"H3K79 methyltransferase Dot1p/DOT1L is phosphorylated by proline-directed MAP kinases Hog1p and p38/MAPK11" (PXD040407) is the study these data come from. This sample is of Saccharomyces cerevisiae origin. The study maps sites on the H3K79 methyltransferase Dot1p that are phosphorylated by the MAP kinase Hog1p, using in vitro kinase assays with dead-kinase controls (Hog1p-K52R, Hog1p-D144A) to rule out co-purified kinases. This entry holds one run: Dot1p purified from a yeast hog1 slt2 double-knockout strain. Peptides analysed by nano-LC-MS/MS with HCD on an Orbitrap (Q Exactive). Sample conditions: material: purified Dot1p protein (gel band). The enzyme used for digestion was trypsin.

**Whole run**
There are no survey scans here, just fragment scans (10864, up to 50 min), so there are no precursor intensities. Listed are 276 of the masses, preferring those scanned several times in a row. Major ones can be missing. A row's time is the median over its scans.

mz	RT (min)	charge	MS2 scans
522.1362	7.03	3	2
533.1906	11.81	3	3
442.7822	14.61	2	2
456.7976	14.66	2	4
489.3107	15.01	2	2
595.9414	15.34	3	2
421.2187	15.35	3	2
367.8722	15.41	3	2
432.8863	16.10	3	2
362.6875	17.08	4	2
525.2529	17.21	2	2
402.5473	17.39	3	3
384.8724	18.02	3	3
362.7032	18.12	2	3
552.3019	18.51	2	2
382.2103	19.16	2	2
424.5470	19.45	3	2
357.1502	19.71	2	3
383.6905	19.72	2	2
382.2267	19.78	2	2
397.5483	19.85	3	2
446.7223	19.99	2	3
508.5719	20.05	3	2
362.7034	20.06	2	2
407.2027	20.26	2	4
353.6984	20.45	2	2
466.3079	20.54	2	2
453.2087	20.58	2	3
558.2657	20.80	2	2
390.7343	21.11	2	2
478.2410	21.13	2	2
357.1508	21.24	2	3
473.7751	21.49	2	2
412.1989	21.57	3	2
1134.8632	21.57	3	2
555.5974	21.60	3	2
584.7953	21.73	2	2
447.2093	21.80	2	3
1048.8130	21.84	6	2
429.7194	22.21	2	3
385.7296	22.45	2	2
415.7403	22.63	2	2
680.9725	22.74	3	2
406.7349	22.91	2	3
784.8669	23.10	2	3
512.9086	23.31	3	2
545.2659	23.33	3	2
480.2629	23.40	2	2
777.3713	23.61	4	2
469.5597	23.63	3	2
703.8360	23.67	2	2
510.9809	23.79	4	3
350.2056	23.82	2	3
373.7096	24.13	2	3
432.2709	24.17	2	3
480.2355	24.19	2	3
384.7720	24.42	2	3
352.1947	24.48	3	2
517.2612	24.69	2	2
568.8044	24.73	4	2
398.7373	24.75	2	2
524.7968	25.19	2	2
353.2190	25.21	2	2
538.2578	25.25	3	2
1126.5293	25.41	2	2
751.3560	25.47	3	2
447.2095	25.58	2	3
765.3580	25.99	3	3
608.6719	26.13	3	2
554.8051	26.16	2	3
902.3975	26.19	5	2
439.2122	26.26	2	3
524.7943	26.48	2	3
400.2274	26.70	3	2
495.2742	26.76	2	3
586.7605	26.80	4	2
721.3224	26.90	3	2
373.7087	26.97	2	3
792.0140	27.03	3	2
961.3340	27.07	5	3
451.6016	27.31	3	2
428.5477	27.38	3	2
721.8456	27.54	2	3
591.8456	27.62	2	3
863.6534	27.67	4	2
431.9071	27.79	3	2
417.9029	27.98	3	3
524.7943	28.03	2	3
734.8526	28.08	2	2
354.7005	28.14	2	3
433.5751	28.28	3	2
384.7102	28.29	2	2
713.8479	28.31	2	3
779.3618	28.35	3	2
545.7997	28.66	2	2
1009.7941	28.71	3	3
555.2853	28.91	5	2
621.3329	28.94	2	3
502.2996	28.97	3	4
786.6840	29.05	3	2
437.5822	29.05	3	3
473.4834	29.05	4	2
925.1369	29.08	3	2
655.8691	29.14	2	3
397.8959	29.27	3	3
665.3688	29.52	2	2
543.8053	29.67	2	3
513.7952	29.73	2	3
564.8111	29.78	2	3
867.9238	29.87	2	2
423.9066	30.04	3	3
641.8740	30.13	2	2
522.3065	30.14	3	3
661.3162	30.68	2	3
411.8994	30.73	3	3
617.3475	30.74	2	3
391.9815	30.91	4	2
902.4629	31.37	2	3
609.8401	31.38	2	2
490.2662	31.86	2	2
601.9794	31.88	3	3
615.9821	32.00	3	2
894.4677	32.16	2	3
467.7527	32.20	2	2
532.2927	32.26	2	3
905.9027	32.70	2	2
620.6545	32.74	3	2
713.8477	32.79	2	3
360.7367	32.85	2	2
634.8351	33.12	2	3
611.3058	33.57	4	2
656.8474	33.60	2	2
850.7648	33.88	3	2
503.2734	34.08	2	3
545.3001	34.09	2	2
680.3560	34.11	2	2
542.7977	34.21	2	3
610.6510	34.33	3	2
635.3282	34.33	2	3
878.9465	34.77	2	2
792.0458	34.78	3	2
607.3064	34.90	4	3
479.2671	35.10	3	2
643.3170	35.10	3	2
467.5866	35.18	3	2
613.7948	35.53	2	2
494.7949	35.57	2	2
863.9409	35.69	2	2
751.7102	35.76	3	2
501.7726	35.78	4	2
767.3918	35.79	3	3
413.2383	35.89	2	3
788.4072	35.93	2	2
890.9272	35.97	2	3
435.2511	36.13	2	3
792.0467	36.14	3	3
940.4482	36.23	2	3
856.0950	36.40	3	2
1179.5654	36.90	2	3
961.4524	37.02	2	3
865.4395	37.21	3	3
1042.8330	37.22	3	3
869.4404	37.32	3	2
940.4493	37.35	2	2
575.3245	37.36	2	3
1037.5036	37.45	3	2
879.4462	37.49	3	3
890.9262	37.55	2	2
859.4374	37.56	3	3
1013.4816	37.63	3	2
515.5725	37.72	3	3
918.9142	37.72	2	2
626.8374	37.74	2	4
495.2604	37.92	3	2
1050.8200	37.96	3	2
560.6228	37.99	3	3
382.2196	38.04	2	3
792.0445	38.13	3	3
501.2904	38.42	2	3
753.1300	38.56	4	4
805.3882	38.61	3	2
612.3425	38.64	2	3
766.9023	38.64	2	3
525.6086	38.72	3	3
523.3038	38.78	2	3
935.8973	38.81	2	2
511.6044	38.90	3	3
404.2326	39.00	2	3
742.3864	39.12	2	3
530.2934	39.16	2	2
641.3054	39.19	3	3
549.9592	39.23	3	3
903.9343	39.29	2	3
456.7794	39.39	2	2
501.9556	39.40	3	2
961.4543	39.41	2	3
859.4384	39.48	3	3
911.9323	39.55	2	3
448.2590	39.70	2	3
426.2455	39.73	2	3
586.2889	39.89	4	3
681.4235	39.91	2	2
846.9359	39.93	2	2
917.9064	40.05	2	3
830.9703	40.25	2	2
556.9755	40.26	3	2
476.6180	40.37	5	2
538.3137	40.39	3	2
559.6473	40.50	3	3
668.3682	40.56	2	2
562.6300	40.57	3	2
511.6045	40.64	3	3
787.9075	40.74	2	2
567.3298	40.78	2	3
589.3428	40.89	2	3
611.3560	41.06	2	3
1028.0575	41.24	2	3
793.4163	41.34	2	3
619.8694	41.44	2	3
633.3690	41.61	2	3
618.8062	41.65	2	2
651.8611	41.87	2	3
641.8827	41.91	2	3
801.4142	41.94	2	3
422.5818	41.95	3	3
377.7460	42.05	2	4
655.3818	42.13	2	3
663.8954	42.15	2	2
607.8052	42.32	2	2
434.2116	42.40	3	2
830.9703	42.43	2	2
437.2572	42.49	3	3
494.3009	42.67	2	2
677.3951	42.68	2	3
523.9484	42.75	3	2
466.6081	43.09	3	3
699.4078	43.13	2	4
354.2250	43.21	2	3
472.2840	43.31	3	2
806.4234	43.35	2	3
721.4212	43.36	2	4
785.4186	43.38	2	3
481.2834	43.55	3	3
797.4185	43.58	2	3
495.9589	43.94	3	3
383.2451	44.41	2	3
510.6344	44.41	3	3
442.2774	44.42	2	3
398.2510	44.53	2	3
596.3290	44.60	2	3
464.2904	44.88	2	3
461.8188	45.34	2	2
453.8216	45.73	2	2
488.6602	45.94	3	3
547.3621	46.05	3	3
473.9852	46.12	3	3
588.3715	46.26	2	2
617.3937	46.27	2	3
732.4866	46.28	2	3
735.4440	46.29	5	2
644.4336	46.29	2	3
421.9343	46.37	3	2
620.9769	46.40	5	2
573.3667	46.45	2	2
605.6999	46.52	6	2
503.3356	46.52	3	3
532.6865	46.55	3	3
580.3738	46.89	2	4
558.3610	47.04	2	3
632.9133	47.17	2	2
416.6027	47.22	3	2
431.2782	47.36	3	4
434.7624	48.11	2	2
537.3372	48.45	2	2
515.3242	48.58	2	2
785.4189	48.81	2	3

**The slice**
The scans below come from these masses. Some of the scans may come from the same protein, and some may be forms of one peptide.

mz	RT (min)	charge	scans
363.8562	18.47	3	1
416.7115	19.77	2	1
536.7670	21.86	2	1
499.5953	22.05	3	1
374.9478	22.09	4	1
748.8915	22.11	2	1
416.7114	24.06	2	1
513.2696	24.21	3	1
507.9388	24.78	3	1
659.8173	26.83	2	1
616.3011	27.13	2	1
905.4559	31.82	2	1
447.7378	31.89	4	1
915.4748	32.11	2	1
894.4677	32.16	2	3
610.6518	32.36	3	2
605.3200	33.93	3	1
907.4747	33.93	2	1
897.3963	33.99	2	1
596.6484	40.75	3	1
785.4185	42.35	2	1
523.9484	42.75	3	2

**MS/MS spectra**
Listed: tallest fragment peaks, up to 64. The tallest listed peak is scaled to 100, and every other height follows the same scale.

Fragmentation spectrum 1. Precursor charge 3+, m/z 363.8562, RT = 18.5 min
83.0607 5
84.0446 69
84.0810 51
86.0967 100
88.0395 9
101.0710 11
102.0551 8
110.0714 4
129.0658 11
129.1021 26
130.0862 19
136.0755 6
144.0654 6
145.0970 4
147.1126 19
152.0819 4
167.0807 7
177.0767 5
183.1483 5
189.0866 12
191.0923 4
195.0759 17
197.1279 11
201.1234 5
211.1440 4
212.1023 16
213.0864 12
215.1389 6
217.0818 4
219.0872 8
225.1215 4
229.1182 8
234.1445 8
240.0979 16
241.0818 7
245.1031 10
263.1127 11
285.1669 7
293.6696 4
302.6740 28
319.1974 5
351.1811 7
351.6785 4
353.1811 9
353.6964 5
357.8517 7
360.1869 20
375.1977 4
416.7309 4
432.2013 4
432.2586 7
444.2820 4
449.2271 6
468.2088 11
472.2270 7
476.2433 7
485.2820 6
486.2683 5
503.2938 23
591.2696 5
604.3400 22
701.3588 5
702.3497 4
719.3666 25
Proposed peptide: QEIDTAREK
Confidence: 99%
Next best: none
Identified fragments:
147.1126,y1
432.2586,y3
503.2938,y4
604.3400,y5
302.6740,y5++
719.3666,y6
360.1869,y6++
416.7309,y7++
472.2270,b8++
129.1021,y1-H2O
130.0862,y1-NH3
485.2820,y4-H2O
486.2683,y4-NH3
293.6696,y5-H2O++
701.3588,y6-H2O
351.1811,y6-H2O++
240.0979,b2-H2O
241.0818,b2-NH3
353.1811,b3-H2O
468.2088,b4-H2O
101.0710,a1
357.8517,prec-H2O+++
189.0866,int(DT-CO)
201.1234,int(ID-CO)
217.0818,int(DT)
229.1182,int(ID)
84.0446,E-H2O immonium
84.0810,K-NH3 immonium
86.0967,L/I immonium
88.0395,D immonium
102.0551,E immonium

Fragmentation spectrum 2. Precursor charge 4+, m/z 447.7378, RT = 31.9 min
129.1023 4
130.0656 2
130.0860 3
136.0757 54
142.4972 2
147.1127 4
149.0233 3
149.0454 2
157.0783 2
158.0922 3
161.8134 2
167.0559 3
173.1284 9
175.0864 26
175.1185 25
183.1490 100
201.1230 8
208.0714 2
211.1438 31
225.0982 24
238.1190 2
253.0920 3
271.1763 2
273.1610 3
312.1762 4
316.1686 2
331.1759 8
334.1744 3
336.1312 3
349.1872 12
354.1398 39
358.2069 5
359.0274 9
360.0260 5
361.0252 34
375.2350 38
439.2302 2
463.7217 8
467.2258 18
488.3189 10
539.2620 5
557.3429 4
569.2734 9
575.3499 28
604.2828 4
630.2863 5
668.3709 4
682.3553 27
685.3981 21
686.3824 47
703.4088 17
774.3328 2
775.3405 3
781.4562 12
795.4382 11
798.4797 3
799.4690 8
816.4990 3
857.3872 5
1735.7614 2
Proposed peptide: SHEIYSGTPIQSISLR
Confidence: 99%
Next best: none
Identified fragments:
175.1185,y1
375.2350,y3
488.3189,y4
575.3499,y5
703.4088,y6
816.4990,y7
225.0982,b2
354.1398,b3
467.2258,b4
630.2863,b5
158.0922,y1-NH3
271.1763,y2-NH3
358.2069,y3-NH3
557.3429,y5-H2O
685.3981,y6-H2O
686.3824,y6-NH3
798.4797,y7-H2O
799.4690,y7-NH3
336.1312,b3-H2O
439.2302,a4
173.1284,int(SI-CO)
183.1490,int(PI-CO)
201.1230,int(SI)
211.1438,int(PI)
136.0757,Y immonium

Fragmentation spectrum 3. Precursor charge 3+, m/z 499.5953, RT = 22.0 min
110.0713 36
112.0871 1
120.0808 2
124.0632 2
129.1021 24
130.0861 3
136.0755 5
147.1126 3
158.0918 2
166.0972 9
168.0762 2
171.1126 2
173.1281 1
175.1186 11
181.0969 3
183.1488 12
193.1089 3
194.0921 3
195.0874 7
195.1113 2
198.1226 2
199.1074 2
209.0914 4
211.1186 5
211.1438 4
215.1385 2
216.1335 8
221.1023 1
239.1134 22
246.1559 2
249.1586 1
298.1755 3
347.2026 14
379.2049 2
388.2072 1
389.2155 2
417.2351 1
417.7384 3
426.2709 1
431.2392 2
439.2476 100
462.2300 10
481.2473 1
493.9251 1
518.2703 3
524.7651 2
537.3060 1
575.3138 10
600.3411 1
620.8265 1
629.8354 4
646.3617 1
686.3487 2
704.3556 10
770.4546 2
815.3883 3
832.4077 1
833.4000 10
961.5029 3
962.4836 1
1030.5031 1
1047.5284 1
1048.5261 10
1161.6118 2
Proposed peptide: HTPISKQ(+0.98)EIDTAR
Confidence: 99%
Next best: none
Identified fragments:
175.1186,y1
246.1559,y2
347.2026,y3
462.2300,y4
575.3138,y5
704.3556,y6
833.4000,y7
961.5029,y8
481.2473,y8++
1048.5261,y9
524.7651,y9++
1161.6118,y10
629.8354,y11++
239.1134,b2
518.2703,b9++
158.0918,y1-NH3
686.3487,y6-H2O
815.3883,y7-H2O
620.8265,y11-H2O++
221.1023,b2-H2O
431.2392,b4-H2O
646.3617,b6-H2O
388.2072,b7-H2O++
211.1186,a2
171.1126,int(TP-CO)
181.0969,int(TP-H2O)
183.1488,int(PI-CO)
198.1226,int(SK-H2O)
199.1074,int(TP)
211.1438,int(PI)
216.1335,int(SK)
298.1755,int(PIS)
426.2709,int(PISK)
110.0713,H immonium
112.0871,R-NH3 immonium

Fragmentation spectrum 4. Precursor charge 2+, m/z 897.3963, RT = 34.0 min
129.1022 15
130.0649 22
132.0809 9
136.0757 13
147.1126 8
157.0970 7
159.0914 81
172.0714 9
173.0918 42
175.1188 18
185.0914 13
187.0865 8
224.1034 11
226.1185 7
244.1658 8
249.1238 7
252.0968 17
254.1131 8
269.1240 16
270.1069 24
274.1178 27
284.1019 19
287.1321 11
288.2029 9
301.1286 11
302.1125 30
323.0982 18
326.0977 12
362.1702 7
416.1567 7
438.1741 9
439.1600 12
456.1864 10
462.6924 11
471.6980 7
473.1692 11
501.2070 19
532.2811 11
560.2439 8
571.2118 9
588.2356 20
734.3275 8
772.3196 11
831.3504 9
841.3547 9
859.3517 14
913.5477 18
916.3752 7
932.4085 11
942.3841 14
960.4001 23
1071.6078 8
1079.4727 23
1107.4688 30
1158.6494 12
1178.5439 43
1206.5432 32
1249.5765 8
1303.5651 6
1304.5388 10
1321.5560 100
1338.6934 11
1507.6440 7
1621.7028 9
Proposed peptide: NDRDSPSSTFVDWNGP
Confidence: 90%
Next best: none
Identified fragments:
173.0918,y2
287.1321,y3
501.2070,b4
588.2356,b5
772.3196,b7
859.3517,b8
960.4001,b9
1107.4688,b10
1206.5432,b11
1321.5560,b12
1507.6440,b13
269.1240,y3-H2O
270.1069,y3-NH3
456.1864,y4-NH3
571.2118,b5-NH3
942.3841,b9-H2O
471.6980,b9-H2O++
1304.5388,b12-NH3
831.3504,b15-NH3++
560.2439,a5
932.4085,a9
1079.4727,a10
1178.5439,a11
157.0970,int(SP-CO)
172.0714,int(NG)
185.0914,int(SP)
249.1238,int(TF)
274.1178,int(DW-CO)
301.1286,int(WN)
302.1125,int(DW)
362.1702,int(FVD)
416.1567,int(DWN)
159.0914,W immonium

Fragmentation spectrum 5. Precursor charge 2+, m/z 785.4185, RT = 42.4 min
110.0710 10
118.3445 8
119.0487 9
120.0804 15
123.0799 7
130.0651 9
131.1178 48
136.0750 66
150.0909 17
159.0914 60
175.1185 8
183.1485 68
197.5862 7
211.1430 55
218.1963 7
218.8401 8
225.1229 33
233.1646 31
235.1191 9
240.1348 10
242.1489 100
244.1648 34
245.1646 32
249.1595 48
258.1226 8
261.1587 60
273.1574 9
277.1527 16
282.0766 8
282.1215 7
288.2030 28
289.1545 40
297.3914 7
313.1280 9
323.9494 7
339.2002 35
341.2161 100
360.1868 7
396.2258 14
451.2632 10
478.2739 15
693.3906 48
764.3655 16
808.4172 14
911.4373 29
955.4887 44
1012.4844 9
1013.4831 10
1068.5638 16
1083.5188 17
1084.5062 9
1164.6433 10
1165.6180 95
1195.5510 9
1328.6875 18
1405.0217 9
Proposed peptide: LQYPLFDIEYLR
Confidence: 99%
Next best: none
Identified fragments:
175.1185,y1
288.2030,y2
451.2632,y3
693.3906,y5
808.4172,y6
955.4887,y7
1068.5638,y8
1165.6180,y9
1328.6875,y10
242.1489,b2
225.1229,b2-NH3
120.0804,F immonium
136.0750,Y immonium

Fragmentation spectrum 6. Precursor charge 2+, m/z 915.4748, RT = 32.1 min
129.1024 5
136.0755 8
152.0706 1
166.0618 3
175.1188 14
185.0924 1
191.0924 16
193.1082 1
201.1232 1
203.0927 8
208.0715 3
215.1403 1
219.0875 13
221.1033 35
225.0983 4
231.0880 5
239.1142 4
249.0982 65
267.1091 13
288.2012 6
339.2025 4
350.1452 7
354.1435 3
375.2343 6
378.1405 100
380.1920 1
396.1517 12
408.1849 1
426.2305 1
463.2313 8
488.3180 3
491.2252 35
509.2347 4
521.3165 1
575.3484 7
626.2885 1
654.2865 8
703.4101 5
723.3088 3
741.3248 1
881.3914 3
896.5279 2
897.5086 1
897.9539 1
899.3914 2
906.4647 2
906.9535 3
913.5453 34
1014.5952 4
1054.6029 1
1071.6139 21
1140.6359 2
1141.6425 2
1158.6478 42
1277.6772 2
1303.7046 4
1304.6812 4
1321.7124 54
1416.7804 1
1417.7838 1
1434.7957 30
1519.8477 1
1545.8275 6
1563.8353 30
Relative to scan 2, this peptide measures about 42.01 Da heavier. Recurring here: that scan's y1, y3, y4, y5 and y6. Moved by the same mass: scan 2's b2 to 267.1091, b3 to 396.1517, b4 to 509.2347.
Proposed peptide: (+42.01)-SHEIYSGTPIQSISLR
Confidence: 90%
Next best: none
Identified fragments:
175.1188,y1
288.2012,y2
375.2343,y3
488.3180,y4
575.3484,y5
703.4101,y6
913.5453,y8
1014.5952,y9
1071.6139,y10
1158.6478,y11
1321.7124,y12
1434.7957,y13
1563.8353,y14
267.1091,b2
396.1517,b3
509.2347,b4
1140.6359,y11-H2O
1303.7046,y12-H2O
1304.6812,y12-NH3
1416.7804,y13-H2O
1545.8275,y14-H2O
249.0982,b2-H2O
378.1405,b3-H2O
491.2252,b4-H2O
654.2865,b5-H2O
741.3248,b6-H2O
899.3914,b8-H2O
239.1142,a2
906.4647,prec-H2O++
906.9535,prec-NH3++
201.1232,int(SI)
339.2025,int(PIQ)
380.1920,int(HEI)
136.0755,Y immonium
1141.6425,y11-H2O isotope
1417.7838,y13-H2O isotope

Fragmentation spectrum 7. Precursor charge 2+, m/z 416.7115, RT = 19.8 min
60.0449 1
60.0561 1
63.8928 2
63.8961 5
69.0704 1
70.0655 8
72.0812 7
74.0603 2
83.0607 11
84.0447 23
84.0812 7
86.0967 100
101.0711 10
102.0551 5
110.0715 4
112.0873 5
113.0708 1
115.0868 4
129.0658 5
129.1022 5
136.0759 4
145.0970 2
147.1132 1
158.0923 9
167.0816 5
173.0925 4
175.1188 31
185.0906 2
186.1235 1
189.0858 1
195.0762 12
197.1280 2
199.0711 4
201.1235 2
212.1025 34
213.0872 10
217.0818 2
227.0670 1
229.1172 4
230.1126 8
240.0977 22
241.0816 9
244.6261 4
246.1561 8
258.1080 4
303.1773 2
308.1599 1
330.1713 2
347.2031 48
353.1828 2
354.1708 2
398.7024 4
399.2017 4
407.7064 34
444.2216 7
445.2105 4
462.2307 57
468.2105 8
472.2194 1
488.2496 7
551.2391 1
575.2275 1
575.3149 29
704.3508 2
Against scan 1, this peptide measures about 257.14 Da lighter. Shifted by that mass: that scan's y3 to 175.1188 (y1 here), y4 to 246.1561 (y2 here), y5 to 347.2031 (y3 here), y6 to 462.2307 (y4 here).
Proposed peptide: QEIDTAR
Confidence: 99%
Next best: none
Identified fragments:
175.1188,y1
246.1561,y2
347.2031,y3
462.2307,y4
575.3149,y5
704.3508,y6
258.1080,b2
158.0923,y1-NH3
444.2216,y4-H2O
240.0977,b2-H2O
241.0816,b2-NH3
353.1828,b3-H2O
468.2105,b4-H2O
101.0711,a1
230.1126,a2
407.7064,prec-H2O++
145.0970,int(TA-CO)
173.0925,int(TA)
189.0858,int(DT-CO)
199.0711,int(DT-H2O)
201.1235,int(ID-CO)
217.0818,int(DT)
229.1172,int(ID)
74.0603,T immonium
84.0447,E-H2O immonium
86.0967,L/I immonium
102.0551,E immonium
112.0873,R-NH3 immonium

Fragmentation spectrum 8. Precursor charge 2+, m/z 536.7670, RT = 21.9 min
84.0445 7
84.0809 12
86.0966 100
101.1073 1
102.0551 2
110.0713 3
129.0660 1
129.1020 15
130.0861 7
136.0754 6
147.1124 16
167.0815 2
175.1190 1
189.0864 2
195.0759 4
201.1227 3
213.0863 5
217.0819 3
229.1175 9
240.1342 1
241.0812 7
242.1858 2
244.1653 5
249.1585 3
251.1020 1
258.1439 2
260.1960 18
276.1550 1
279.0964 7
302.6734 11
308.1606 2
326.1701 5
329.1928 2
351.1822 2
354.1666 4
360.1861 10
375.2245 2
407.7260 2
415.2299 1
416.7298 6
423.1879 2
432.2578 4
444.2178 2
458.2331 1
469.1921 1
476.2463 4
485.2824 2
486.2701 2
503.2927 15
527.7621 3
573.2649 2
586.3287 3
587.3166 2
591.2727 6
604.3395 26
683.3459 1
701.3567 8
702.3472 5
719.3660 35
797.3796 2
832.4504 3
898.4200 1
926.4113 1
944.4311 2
Relative to scan 1, the neutral mass is about 17.03 Da lighter. Shared peaks include that scan's y1, y3, y4, y5, y5++, y6, y6++ and y7++.
Proposed peptide: (-17.03)-QEIDTAREK
Confidence: 99%
Next best: none
Identified fragments:
147.1124,y1
276.1550,y2
432.2578,y3
503.2927,y4
604.3395,y5
302.6734,y5++
719.3660,y6
360.1861,y6++
832.4504,y7
416.7298,y7++
241.0812,b2
354.1666,b3
469.1921,b4
797.3796,b7
926.4113,b8
129.1020,y1-H2O
130.0861,y1-NH3
258.1439,y2-H2O
415.2299,y3-NH3
485.2824,y4-H2O
486.2701,y4-NH3
586.3287,y5-H2O
587.3166,y5-NH3
701.3567,y6-H2O
351.1822,y6-H2O++
407.7260,y7-H2O++
84.0445,a1
213.0863,a2
326.1701,a3
898.4200,a8
527.7621,prec-H2O++
189.0864,int(DT-CO)
201.1227,int(ID-CO)
217.0819,int(DT)
229.1175,int(ID)
329.1928,int(TAR)
444.2178,int(DTAR)
458.2331,int(TARE)
84.0809,K-NH3 immonium
86.0966,L/I immonium
101.1073,K immonium
102.0551,E immonium

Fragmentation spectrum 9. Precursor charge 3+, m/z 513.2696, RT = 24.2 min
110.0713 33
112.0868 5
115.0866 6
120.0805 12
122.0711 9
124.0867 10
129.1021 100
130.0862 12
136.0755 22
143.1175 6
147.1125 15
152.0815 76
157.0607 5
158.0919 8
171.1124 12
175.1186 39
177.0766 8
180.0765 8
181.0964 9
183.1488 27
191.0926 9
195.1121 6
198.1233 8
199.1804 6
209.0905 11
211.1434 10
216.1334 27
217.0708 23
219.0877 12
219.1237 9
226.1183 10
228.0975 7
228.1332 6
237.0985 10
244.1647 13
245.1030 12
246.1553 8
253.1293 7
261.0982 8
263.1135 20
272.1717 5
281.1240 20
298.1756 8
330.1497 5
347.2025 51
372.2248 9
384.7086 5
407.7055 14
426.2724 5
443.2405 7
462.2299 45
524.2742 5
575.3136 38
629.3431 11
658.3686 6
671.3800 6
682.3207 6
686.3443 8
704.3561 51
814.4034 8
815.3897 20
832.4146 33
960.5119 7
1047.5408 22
Compared with scan 3, the neutral mass is about 41.02 Da heavier. Recurring here: scan 3's y1, y2, y3, y4, y5 and y6.
Proposed peptide: (+42.01)-HTPISKQEIDTAR
Confidence: 85%
Next best: none
Identified fragments:
175.1186,y1
246.1553,y2
347.2025,y3
462.2299,y4
575.3136,y5
704.3561,y6
832.4146,y7
960.5119,y8
1047.5408,y9
524.2742,y9++
629.3431,y11++
180.0765,b1
281.1240,b2
158.0919,y1-NH3
686.3443,y6-H2O
814.4034,y7-H2O
815.3897,y7-NH3
407.7055,y7-H2O++
263.1135,b2-H2O
152.0815,a1
253.1293,a2
183.1488,int(PI-CO)
198.1233,int(SK-H2O)
211.1434,int(PI)
216.1334,int(SK)
298.1756,int(PIS)
426.2724,int(PISK)
110.0713,H immonium
112.0868,R-NH3 immonium

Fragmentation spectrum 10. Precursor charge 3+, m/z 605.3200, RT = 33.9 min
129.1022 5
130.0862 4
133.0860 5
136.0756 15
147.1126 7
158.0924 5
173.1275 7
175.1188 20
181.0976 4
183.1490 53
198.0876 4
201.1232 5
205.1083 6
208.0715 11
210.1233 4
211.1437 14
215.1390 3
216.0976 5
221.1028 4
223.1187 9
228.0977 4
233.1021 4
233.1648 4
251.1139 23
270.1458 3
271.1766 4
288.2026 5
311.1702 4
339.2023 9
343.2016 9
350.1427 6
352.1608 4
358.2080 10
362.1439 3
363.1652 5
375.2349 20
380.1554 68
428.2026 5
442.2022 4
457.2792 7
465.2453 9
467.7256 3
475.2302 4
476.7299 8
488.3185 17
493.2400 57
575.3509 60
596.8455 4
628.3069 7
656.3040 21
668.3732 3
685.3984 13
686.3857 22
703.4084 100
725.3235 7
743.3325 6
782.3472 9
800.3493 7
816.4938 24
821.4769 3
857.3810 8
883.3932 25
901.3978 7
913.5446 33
Relative to scan 2, this peptide measures about 26.02 Da heavier. Recurring here: scan 2's y1, y3, y4, y5, y6 and y7. Moved by the same mass: that scan's b2 to 251.1139, b3 to 380.1554, b4 to 493.2400, b5 to 656.3040.
Proposed peptide: (+26.02)-SHEIYSGTPIQSISLR
Confidence: 90%
Next best: none
Identified fragments:
175.1188,y1
288.2026,y2
375.2349,y3
488.3185,y4
575.3509,y5
703.4084,y6
816.4938,y7
913.5446,y8
457.2792,y8++
251.1139,b2
380.1554,b3
493.2400,b4
656.3040,b5
743.3325,b6
800.3493,b7
901.3978,b8
158.0924,y1-NH3
271.1766,y2-NH3
358.2080,y3-NH3
685.3984,y6-H2O
686.3857,y6-NH3
343.2016,y6-H2O++
233.1021,b2-H2O
362.1439,b3-H2O
475.2302,b4-H2O
725.3235,b6-H2O
363.1652,b6-H2O++
782.3472,b7-H2O
883.3932,b8-H2O
442.2022,b8-H2O++
223.1187,a2
352.1608,a3
465.2453,a4
628.3069,a5
173.1275,int(SI-CO)
183.1490,int(PI-CO)
198.0876,int(QS-H2O)
201.1232,int(SI)
211.1437,int(PI)
216.0976,int(QS)
339.2023,int(PIQ)
136.0756,Y immonium

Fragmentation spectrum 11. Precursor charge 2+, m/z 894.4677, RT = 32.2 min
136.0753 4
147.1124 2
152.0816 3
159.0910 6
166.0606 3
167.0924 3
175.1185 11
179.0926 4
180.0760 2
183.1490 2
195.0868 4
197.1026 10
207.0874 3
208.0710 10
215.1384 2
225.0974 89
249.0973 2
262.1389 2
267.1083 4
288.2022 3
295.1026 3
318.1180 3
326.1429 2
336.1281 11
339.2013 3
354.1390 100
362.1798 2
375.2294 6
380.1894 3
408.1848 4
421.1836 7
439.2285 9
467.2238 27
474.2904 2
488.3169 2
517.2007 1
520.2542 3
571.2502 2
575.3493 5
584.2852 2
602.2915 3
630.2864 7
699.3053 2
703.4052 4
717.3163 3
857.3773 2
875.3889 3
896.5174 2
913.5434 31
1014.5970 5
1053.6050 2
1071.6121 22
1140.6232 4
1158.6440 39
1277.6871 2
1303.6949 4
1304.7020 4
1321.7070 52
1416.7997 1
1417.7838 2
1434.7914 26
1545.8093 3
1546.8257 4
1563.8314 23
The same neutral mass as scan 2, in a different charge state and at about the same time. Recurring here: that scan's b3, b4, b5, y1, y3, y4, y5 and y6.
Proposed peptide: SHEIYSGTPIQSISLR
Confidence: 99%
Next best: none
Identified fragments:
175.1185,y1
288.2022,y2
375.2294,y3
488.3169,y4
575.3493,y5
703.4052,y6
913.5434,y8
1014.5970,y9
1071.6121,y10
1158.6440,y11
1321.7070,y12
1434.7914,y13
1563.8314,y14
225.0974,b2
354.1390,b3
467.2238,b4
630.2864,b5
717.3163,b6
875.3889,b8
896.5174,y8-NH3
1053.6050,y10-H2O
1140.6232,y11-H2O
1303.6949,y12-H2O
1545.8093,y14-H2O
207.0874,b2-H2O
336.1281,b3-H2O
699.3053,b6-H2O
857.3773,b8-H2O
197.1026,a2
326.1429,a3
439.2285,a4
602.2915,a5
249.0973,int(HE-H2O)
267.1083,int(HE)
339.2013,int(PIQ)
362.1798,int(HEI-H2O)
380.1894,int(HEI)
136.0753,Y immonium
1304.7020,y12-H2O isotope
1546.8257,y14-H2O isotope

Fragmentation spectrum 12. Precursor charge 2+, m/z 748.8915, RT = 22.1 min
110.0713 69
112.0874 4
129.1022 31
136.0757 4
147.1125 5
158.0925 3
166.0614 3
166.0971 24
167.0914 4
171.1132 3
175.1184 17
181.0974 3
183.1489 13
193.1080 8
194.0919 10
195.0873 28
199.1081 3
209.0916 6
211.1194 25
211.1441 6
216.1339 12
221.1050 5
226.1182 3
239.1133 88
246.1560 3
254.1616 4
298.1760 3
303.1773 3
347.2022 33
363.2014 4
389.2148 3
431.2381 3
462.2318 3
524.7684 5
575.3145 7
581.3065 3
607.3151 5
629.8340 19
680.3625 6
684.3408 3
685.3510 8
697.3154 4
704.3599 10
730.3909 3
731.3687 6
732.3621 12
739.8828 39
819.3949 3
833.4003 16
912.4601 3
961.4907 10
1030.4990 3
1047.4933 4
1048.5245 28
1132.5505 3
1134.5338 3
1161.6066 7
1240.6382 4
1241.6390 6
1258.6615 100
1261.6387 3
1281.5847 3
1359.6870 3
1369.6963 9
The same neutral mass as scan 3, in a different charge state and at about the same time. Shared peaks include scan 3's y5, y6, y7, y8, y9, y9++, y10 and y11++.
Proposed peptide: HTPISKQ(+0.98)EIDTAR
Confidence: 99%
Next best: none
Identified fragments:
175.1184,y1
246.1560,y2
347.2022,y3
462.2318,y4
575.3145,y5
704.3599,y6
833.4003,y7
961.4907,y8
1048.5245,y9
524.7684,y9++
1161.6066,y10
581.3065,y10++
1258.6615,y11
629.8340,y11++
680.3625,y12++
239.1133,b2
158.0925,y1-NH3
1240.6382,y11-H2O
1241.6390,y11-NH3
221.1050,b2-H2O
431.2381,b4-H2O
1132.5505,b10-H2O
211.1194,a2
739.8828,prec-H2O++
171.1132,int(TP-CO)
181.0974,int(TP-H2O)
183.1489,int(PI-CO)
199.1081,int(TP)
211.1441,int(PI)
216.1339,int(SK)
298.1760,int(PIS)
110.0713,H immonium
112.0874,R-NH3 immonium

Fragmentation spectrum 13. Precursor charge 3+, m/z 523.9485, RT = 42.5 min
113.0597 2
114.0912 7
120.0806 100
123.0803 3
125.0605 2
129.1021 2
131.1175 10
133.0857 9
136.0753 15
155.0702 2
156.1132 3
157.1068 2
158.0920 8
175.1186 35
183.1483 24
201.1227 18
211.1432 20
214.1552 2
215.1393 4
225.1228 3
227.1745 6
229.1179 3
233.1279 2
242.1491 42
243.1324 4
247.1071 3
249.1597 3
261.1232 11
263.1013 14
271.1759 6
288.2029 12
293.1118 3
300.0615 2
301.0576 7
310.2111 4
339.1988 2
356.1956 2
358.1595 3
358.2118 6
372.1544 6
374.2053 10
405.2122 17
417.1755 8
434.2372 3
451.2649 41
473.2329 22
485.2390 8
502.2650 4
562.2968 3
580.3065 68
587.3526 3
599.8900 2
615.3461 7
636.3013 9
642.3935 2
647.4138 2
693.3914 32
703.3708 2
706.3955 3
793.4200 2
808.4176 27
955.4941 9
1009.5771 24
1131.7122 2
Same neutral mass as scan 5, in a different charge state and at about the same time. Recurring here: that scan's b2, y1, y2, y3, y5, y6 and y7.
Proposed peptide: LQYPLFDIEYLR
Confidence: 99%
Next best: none
Identified fragments:
175.1186,y1
288.2029,y2
451.2649,y3
580.3065,y4
693.3914,y5
808.4176,y6
955.4941,y7
242.1491,b2
405.2122,b3
502.2650,b4
615.3461,b5
157.1068,y1-H2O
158.0920,y1-NH3
271.1759,y2-NH3
434.2372,y3-NH3
562.2968,y4-H2O
225.1228,b2-NH3
485.2390,b4-NH3
214.1552,a2
587.3526,a5
183.1483,int(PL-CO)
201.1227,int(DI-CO)
211.1432,int(PL)
215.1393,int(IE-CO)
229.1179,int(DI)
233.1279,int(YP-CO)
243.1324,int(IE)
261.1232,int(YP)
263.1013,int(FD)
293.1118,int(EY)
358.1595,int(DIE)
358.2118,int(PLF)
374.2053,int(YPL)
120.0806,F immonium
136.0753,Y immonium

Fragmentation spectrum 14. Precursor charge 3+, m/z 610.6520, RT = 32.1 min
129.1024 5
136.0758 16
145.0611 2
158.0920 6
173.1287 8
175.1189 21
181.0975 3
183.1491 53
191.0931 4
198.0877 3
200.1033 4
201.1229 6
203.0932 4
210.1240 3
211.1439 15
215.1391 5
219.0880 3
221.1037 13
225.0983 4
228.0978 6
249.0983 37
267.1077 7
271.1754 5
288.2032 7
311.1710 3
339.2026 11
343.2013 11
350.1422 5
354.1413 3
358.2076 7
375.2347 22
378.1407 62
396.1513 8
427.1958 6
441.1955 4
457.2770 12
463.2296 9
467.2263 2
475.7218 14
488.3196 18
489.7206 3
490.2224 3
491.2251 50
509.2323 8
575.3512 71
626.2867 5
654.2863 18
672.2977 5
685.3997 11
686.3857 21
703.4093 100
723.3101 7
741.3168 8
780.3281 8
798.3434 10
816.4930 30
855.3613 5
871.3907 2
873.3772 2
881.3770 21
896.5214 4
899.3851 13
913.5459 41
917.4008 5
Same neutral mass as scan 6, in a different charge state and at about the same time. Recurring here: scan 6's b4, y1, y2, y3, y4, y5, y6 and y8.
Proposed peptide: (+42.01)-SHEIYSGTPIQSISLR
Confidence: 90%
Next best: none
Identified fragments:
175.1189,y1
288.2032,y2
375.2347,y3
488.3196,y4
575.3512,y5
703.4093,y6
816.4930,y7
913.5459,y8
457.2770,y8++
267.1077,b2
396.1513,b3
509.2323,b4
672.2977,b5
917.4008,b8
158.0920,y1-NH3
271.1754,y2-NH3
358.2076,y3-NH3
685.3997,y6-H2O
686.3857,y6-NH3
343.2013,y6-H2O++
896.5214,y8-NH3
249.0983,b2-H2O
378.1407,b3-H2O
491.2251,b4-H2O
654.2863,b5-H2O
741.3168,b6-H2O
798.3434,b7-H2O
899.3851,b8-H2O
145.0611,int(SG)
173.1287,int(SI-CO)
183.1491,int(PI-CO)
201.1229,int(SI)
211.1439,int(PI)
339.2026,int(PIQ)
136.0758,Y immonium

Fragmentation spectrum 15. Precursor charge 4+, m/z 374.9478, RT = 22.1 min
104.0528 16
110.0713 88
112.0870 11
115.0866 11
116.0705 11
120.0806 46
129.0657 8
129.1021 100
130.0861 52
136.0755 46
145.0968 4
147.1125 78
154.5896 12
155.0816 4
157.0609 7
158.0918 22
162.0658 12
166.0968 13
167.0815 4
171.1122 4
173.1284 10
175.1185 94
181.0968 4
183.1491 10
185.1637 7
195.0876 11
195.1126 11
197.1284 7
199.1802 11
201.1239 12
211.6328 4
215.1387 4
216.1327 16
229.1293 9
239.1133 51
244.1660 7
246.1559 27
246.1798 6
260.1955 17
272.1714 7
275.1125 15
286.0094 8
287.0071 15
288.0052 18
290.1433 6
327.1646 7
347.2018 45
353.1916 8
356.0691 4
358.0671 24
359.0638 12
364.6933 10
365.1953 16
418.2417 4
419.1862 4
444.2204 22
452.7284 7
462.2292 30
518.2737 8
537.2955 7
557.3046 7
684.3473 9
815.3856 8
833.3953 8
Same neutral mass as scan 3, in a different charge state and at about the same time. The peaks in common include scan 3's b2, b9++, y1, y2, y3, y4 and y7.
Proposed peptide: HTPISKQ(+0.98)EIDTAR
Confidence: 95%
Next best: none
Identified fragments:
175.1185,y1
246.1559,y2
347.2018,y3
462.2292,y4
833.3953,y7
239.1133,b2
518.2737,b9++
158.0918,y1-NH3
229.1293,y2-NH3
444.2204,y4-H2O
557.3046,y5-H2O
815.3856,y7-H2O
452.7284,b8-H2O++
110.0713,H immonium
112.0870,R-NH3 immonium

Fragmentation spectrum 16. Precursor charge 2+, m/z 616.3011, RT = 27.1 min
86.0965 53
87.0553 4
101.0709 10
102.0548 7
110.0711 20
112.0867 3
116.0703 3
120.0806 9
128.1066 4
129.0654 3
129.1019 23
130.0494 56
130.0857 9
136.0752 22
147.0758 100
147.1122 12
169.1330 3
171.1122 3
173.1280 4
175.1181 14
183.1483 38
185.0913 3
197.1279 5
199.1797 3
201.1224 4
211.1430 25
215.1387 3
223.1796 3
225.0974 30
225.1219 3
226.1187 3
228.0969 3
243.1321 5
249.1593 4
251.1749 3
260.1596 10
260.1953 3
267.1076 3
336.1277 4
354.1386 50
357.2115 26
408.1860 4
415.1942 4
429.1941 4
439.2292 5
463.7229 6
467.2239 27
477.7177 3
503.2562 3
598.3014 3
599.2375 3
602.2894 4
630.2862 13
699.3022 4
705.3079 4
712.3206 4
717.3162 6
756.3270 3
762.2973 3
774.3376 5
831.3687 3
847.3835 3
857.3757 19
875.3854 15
Compared with scan 11, this peptide measures about 556.33 Da lighter. Shared peaks include that scan's b2, b3, b4, b5, b6 and b8. Shifted by that mass: that scan's y6 to 147.0758 (y1 here), y8 to 357.2115 (y3 here).
Proposed peptide: SHEIYSGTPIQ
Confidence: 99%
Next best: none
Identified fragments:
147.0758,y1
260.1596,y2
357.2115,y3
225.0974,b2
354.1386,b3
467.2239,b4
630.2862,b5
717.3162,b6
774.3376,b7
875.3854,b8
129.0654,y1-H2O
130.0494,y1-NH3
243.1321,y2-NH3
336.1277,b3-H2O
699.3022,b6-H2O
756.3270,b7-H2O
857.3757,b8-H2O
429.1941,b8-H2O++
477.7177,b9-H2O++
439.2292,a4
602.2894,a5
183.1483,int(PI-CO)
211.1430,int(PI)
267.1076,int(HE)
86.0965,L/I immonium
101.0709,Q immonium
102.0548,E immonium
110.0711,H immonium
136.0752,Y immonium

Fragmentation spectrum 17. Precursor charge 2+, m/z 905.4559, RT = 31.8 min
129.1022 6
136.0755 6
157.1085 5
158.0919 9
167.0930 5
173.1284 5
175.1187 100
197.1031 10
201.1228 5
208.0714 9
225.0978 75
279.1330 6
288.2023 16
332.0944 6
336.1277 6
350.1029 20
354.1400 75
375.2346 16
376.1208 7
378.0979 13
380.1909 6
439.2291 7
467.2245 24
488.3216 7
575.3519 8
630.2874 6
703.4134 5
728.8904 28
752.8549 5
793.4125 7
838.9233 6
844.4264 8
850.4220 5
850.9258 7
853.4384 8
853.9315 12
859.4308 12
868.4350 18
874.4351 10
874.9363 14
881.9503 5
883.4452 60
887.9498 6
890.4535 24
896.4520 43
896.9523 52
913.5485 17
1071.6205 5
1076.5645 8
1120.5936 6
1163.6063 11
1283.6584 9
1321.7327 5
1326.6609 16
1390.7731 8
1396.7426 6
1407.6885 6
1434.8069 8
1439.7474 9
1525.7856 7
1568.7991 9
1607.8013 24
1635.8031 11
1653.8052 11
Relative to scan 2, this peptide measures about 21.98 Da heavier. The peaks in common include scan 2's b2, y1, y3, y4, y5 and y6. Moved by the same mass: that scan's b3 to 376.1208.
Proposed peptide: SHEIYSGTPIQSISLR, carrying a sodium ion in place of a proton (+21.982 Da) at an undetermined site
Confidence: 90%
Next best: none
Identified fragments:
175.1187,y1
288.2023,y2
375.2346,y3
488.3216,y4
575.3519,y5
703.4134,y6
913.5485,y8
1071.6205,y10
1321.7327,y12
1434.8069,y13
793.4125,y14++
225.0978,b2
376.1208,b3
1635.8031,b15
157.1085,y1-H2O
158.0919,y1-NH3
1568.7991,y14-NH3
853.4384,y15-NH3++
752.8549,b14-H2O++
197.1031,a2
1607.8013,a15
896.4520,prec-H2O++
896.9523,prec-NH3++
173.1284,int(SI-CO)
201.1228,int(SI)
136.0755,Y immonium

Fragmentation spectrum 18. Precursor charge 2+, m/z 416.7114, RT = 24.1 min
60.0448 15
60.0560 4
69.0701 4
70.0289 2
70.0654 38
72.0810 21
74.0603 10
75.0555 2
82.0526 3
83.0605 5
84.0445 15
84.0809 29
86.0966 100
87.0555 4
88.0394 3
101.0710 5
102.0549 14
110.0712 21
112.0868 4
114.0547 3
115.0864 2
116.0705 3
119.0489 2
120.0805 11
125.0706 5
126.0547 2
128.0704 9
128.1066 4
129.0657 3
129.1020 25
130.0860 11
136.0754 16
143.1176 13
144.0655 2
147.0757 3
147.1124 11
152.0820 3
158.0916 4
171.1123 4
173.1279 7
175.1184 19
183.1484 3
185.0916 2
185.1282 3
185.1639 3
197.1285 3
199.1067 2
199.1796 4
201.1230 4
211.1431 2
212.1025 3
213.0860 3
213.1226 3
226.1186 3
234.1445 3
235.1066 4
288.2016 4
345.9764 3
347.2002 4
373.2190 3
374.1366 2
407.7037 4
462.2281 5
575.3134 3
Same precursor as scan 7, but 4 min later. The peaks in common include that scan's y1, y3, y4 and y5.
Proposed peptide: QEIDTAR
Confidence: 90%
Next best: none
Identified fragments:
175.1184,y1
347.2002,y3
462.2281,y4
575.3134,y5
158.0916,y1-NH3
101.0710,a1
407.7037,prec-H2O++
74.0603,T immonium
84.0445,E-H2O immonium
86.0966,L/I immonium
88.0394,D immonium
102.0549,E immonium
112.0868,R-NH3 immonium

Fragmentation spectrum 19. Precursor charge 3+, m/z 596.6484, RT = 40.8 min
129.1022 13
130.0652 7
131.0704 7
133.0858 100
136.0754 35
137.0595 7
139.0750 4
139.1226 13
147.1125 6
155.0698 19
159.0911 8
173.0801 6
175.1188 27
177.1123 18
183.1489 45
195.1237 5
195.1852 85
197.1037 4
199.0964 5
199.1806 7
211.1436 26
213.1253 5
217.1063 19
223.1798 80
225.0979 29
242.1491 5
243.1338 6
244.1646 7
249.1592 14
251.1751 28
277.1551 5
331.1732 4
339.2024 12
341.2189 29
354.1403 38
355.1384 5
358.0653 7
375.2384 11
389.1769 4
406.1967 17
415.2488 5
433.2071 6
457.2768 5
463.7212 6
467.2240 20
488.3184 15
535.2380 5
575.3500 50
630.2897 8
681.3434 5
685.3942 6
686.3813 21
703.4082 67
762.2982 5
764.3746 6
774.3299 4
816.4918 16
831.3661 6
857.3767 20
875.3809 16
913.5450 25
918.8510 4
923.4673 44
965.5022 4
Same neutral mass as scan 2, at another charge, but 9 min later. Recurring here: scan 2's b4, b5, y1, y3, y4, y5, y6 and y7.
Proposed peptide: SHEIYSGTPIQSISLR
Confidence: 99%
Next best: none
Identified fragments:
175.1188,y1
375.2384,y3
488.3184,y4
575.3500,y5
703.4082,y6
816.4918,y7
913.5450,y8
457.2768,y8++
225.0979,b2
354.1403,b3
467.2240,b4
630.2897,b5
875.3809,b8
685.3942,y6-H2O
686.3813,y6-NH3
857.3767,b8-H2O
197.1037,a2
339.2024,int(PIQ)
406.1967,int(EIY)
136.0754,Y immonium

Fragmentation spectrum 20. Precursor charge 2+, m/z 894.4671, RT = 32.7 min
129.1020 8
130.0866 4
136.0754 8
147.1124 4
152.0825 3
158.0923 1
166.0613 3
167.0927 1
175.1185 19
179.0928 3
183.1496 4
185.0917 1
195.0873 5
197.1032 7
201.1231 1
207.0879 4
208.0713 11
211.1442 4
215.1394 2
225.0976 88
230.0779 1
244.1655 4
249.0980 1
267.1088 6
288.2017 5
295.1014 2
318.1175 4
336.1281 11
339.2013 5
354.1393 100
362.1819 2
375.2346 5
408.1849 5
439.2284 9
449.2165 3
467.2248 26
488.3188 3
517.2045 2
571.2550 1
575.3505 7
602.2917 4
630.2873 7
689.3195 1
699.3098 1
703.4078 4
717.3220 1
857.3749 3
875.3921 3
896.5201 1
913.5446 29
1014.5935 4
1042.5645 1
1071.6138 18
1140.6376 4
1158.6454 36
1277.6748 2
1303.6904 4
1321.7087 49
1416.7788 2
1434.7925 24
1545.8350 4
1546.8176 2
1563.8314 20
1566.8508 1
Same precursor as scan 11. Recurring here: that scan's y6, y8, y9, y10, y11, y12, y13 and y14.
Proposed peptide: SHEIYSGTPIQSISLR
Confidence: 99%
Next best: none
Identified fragments:
175.1185,y1
288.2017,y2
375.2346,y3
488.3188,y4
575.3505,y5
703.4078,y6
913.5446,y8
1014.5935,y9
1071.6138,y10
1158.6454,y11
1321.7087,y12
1434.7925,y13
1563.8314,y14
225.0976,b2
354.1393,b3
467.2248,b4
630.2873,b5
717.3220,b6
875.3921,b8
158.0923,y1-NH3
896.5201,y8-NH3
1140.6376,y11-H2O
1303.6904,y12-H2O
1416.7788,y13-H2O
1545.8350,y14-H2O
1546.8176,y14-NH3
207.0879,b2-H2O
336.1281,b3-H2O
449.2165,b4-H2O
699.3098,b6-H2O
857.3749,b8-H2O
197.1032,a2
439.2284,a4
602.2917,a5
689.3195,a6
183.1496,int(PI-CO)
201.1231,int(SI)
211.1442,int(PI)
249.0980,int(HE-H2O)
267.1088,int(HE)
339.2013,int(PIQ)
136.0754,Y immonium

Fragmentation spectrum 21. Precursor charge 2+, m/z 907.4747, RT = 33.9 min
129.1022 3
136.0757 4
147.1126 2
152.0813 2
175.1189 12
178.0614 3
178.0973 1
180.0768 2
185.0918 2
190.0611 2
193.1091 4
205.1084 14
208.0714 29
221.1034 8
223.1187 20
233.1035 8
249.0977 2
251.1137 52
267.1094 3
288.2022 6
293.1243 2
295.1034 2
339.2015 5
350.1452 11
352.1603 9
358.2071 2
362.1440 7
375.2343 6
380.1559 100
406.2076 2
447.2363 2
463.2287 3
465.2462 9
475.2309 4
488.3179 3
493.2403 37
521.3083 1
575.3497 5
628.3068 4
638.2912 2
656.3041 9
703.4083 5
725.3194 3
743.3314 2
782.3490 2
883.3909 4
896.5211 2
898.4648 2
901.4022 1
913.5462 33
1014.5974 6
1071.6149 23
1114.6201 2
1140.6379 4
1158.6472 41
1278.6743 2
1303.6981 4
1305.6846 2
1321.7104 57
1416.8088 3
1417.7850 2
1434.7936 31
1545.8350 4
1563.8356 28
The same neutral mass as scan 10, in a different charge state and at about the same time. The peaks in common include that scan's b8, y1, y2, y3, y4, y5, y6 and y8.
Proposed peptide: (+26.02)-SHEIYSGTPIQSISLR
Confidence: 85%
Next best: none
Identified fragments:
175.1189,y1
288.2022,y2
375.2343,y3
488.3179,y4
575.3497,y5
703.4083,y6
913.5462,y8
1014.5974,y9
1071.6149,y10
1158.6472,y11
1321.7104,y12
1434.7936,y13
1563.8356,y14
251.1137,b2
380.1559,b3
493.2403,b4
656.3041,b5
743.3314,b6
901.4022,b8
358.2071,y3-NH3
896.5211,y8-NH3
1140.6379,y11-H2O
1303.6981,y12-H2O
1545.8350,y14-H2O
233.1035,b2-H2O
362.1440,b3-H2O
475.2309,b4-H2O
638.2912,b5-H2O
725.3194,b6-H2O
782.3490,b7-H2O
883.3909,b8-H2O
223.1187,a2
352.1603,a3
465.2462,a4
628.3068,a5
898.4648,prec-H2O++
249.0977,int(HE-H2O)
267.1094,int(HE)
339.2015,int(PIQ)
136.0757,Y immonium

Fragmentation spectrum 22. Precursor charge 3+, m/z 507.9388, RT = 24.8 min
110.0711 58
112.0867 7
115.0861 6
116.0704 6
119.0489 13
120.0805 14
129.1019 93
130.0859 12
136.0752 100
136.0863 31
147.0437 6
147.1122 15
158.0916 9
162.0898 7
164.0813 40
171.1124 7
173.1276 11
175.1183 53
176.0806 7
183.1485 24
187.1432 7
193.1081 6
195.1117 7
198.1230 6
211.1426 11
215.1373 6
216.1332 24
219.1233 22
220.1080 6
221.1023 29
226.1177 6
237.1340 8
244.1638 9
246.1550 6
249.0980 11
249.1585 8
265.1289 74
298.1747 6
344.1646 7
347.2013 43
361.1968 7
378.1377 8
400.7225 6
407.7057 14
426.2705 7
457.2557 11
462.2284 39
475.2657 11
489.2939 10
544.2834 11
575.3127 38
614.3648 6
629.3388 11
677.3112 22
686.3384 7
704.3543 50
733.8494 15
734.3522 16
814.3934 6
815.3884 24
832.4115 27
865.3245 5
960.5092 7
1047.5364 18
Against scan 9, the neutral mass is about 15.99 Da lighter. Shared peaks include scan 9's y3, y4, y5, y6, y7, y8, y9 and y11++. Moved by the same mass: that scan's b1 to 164.0813, b2 to 265.1289.
Proposed peptide: (+26.02)-HTPISKQEIDTAR
Confidence: 90%
Next best: none
Identified fragments:
175.1183,y1
246.1550,y2
347.2013,y3
462.2284,y4
575.3127,y5
704.3543,y6
832.4115,y7
960.5092,y8
1047.5364,y9
629.3388,y11++
164.0813,b1
265.1289,b2
475.2657,b4
158.0916,y1-NH3
686.3384,y6-H2O
344.1646,y6-NH3++
815.3884,y7-NH3
407.7057,y7-H2O++
457.2557,b4-H2O
544.2834,b5-H2O
400.7225,b7-H2O++
136.0863,a1
237.1340,a2
183.1485,int(PI-CO)
198.1230,int(SK-H2O)
211.1426,int(PI)
216.1332,int(SK)
298.1747,int(PIS)
426.2705,int(PISK)
110.0711,H immonium
112.0867,R-NH3 immonium

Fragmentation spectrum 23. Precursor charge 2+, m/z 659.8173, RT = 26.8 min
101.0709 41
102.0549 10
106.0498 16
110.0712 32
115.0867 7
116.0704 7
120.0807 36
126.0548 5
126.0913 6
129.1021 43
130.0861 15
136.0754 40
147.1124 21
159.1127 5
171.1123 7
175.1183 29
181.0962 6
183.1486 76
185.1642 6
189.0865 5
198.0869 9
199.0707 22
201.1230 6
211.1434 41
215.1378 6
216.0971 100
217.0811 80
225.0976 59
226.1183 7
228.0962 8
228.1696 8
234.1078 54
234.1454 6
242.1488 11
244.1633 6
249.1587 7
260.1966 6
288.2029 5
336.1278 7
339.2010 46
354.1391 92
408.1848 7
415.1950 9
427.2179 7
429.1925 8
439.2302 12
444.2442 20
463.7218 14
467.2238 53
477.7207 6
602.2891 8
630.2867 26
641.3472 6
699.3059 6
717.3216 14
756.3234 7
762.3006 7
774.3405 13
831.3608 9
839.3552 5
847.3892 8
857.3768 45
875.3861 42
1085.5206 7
Against scan 16, this peptide measures about 87.03 Da heavier. The peaks in common include that scan's b2, b3, b4, b5, b6, b7 and b8. Shifted by that mass: that scan's y1 to 234.1078 (y2 here), y3 to 444.2442 (y4 here).
Proposed peptide: SHEIYSGTPIQS
Confidence: 99%
Next best: none
Identified fragments:
106.0498,y1
234.1078,y2
444.2442,y4
225.0976,b2
354.1391,b3
467.2238,b4
630.2867,b5
717.3216,b6
774.3405,b7
875.3861,b8
1085.5206,b10
216.0971,y2-H2O
217.0811,y2-NH3
427.2179,y4-NH3
336.1278,b3-H2O
699.3059,b6-H2O
756.3234,b7-H2O
857.3768,b8-H2O
429.1925,b8-H2O++
477.7207,b9-H2O++
439.2302,a4
602.2891,a5
847.3892,a8
183.1486,int(PI-CO)
211.1434,int(PI)
242.1488,int(IQ)
339.2010,int(PIQ)
101.0709,Q immonium
102.0549,E immonium
110.0712,H immonium
136.0754,Y immonium

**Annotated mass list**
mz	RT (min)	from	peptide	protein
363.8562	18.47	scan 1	QEIDTAREK	DOT1
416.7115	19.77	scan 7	QEIDTAR	DOT1
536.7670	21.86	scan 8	(-17.03)-QEIDTAREK	DOT1
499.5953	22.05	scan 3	HTPISKQ(+0.98)EIDTAR	DOT1
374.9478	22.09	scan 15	HTPISKQ(+0.98)EIDTAR	DOT1
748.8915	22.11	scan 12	HTPISKQ(+0.98)EIDTAR	DOT1
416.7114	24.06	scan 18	QEIDTAR	DOT1
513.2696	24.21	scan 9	(+42.01)-HTPISKQEIDTAR	DOT1
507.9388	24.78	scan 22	(+26.02)-HTPISKQEIDTAR	DOT1
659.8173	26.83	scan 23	SHEIYSGTPIQS	DOT1
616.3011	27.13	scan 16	SHEIYSGTPIQ	DOT1
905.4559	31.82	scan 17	SHEIYSGTPIQSISLR with a sodium ion in place of a proton (+21.982 Da) (unlocalised)	DOT1
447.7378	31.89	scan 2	SHEIYSGTPIQSISLR	DOT1
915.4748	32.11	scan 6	(+42.01)-SHEIYSGTPIQSISLR	DOT1
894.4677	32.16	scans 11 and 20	SHEIYSGTPIQSISLR	DOT1
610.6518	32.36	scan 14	(+42.01)-SHEIYSGTPIQSISLR	DOT1
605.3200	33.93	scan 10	(+26.02)-SHEIYSGTPIQSISLR	DOT1
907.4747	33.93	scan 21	(+26.02)-SHEIYSGTPIQSISLR	DOT1
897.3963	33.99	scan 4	NDRDSPSSTFVDWNGP	DOT1
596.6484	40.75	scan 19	SHEIYSGTPIQSISLR	DOT1
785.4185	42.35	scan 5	LQYPLFDIEYLR	DOT1
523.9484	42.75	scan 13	LQYPLFDIEYLR	DOT1

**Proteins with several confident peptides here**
- Scans 1, 2, 3, 4, 5, 6, 7, 8, 9, 10, 11, 12, 13, 14, 15, 16, 17, 18, 19, 20, 21, 22 and 23: 8 peptides of Histone-lysine N-methyltransferase, H3 lysine-79 specific (DOT1, Q04089). These scans cover residues 144-158, 170-185 and 189-216 of its 582 residues.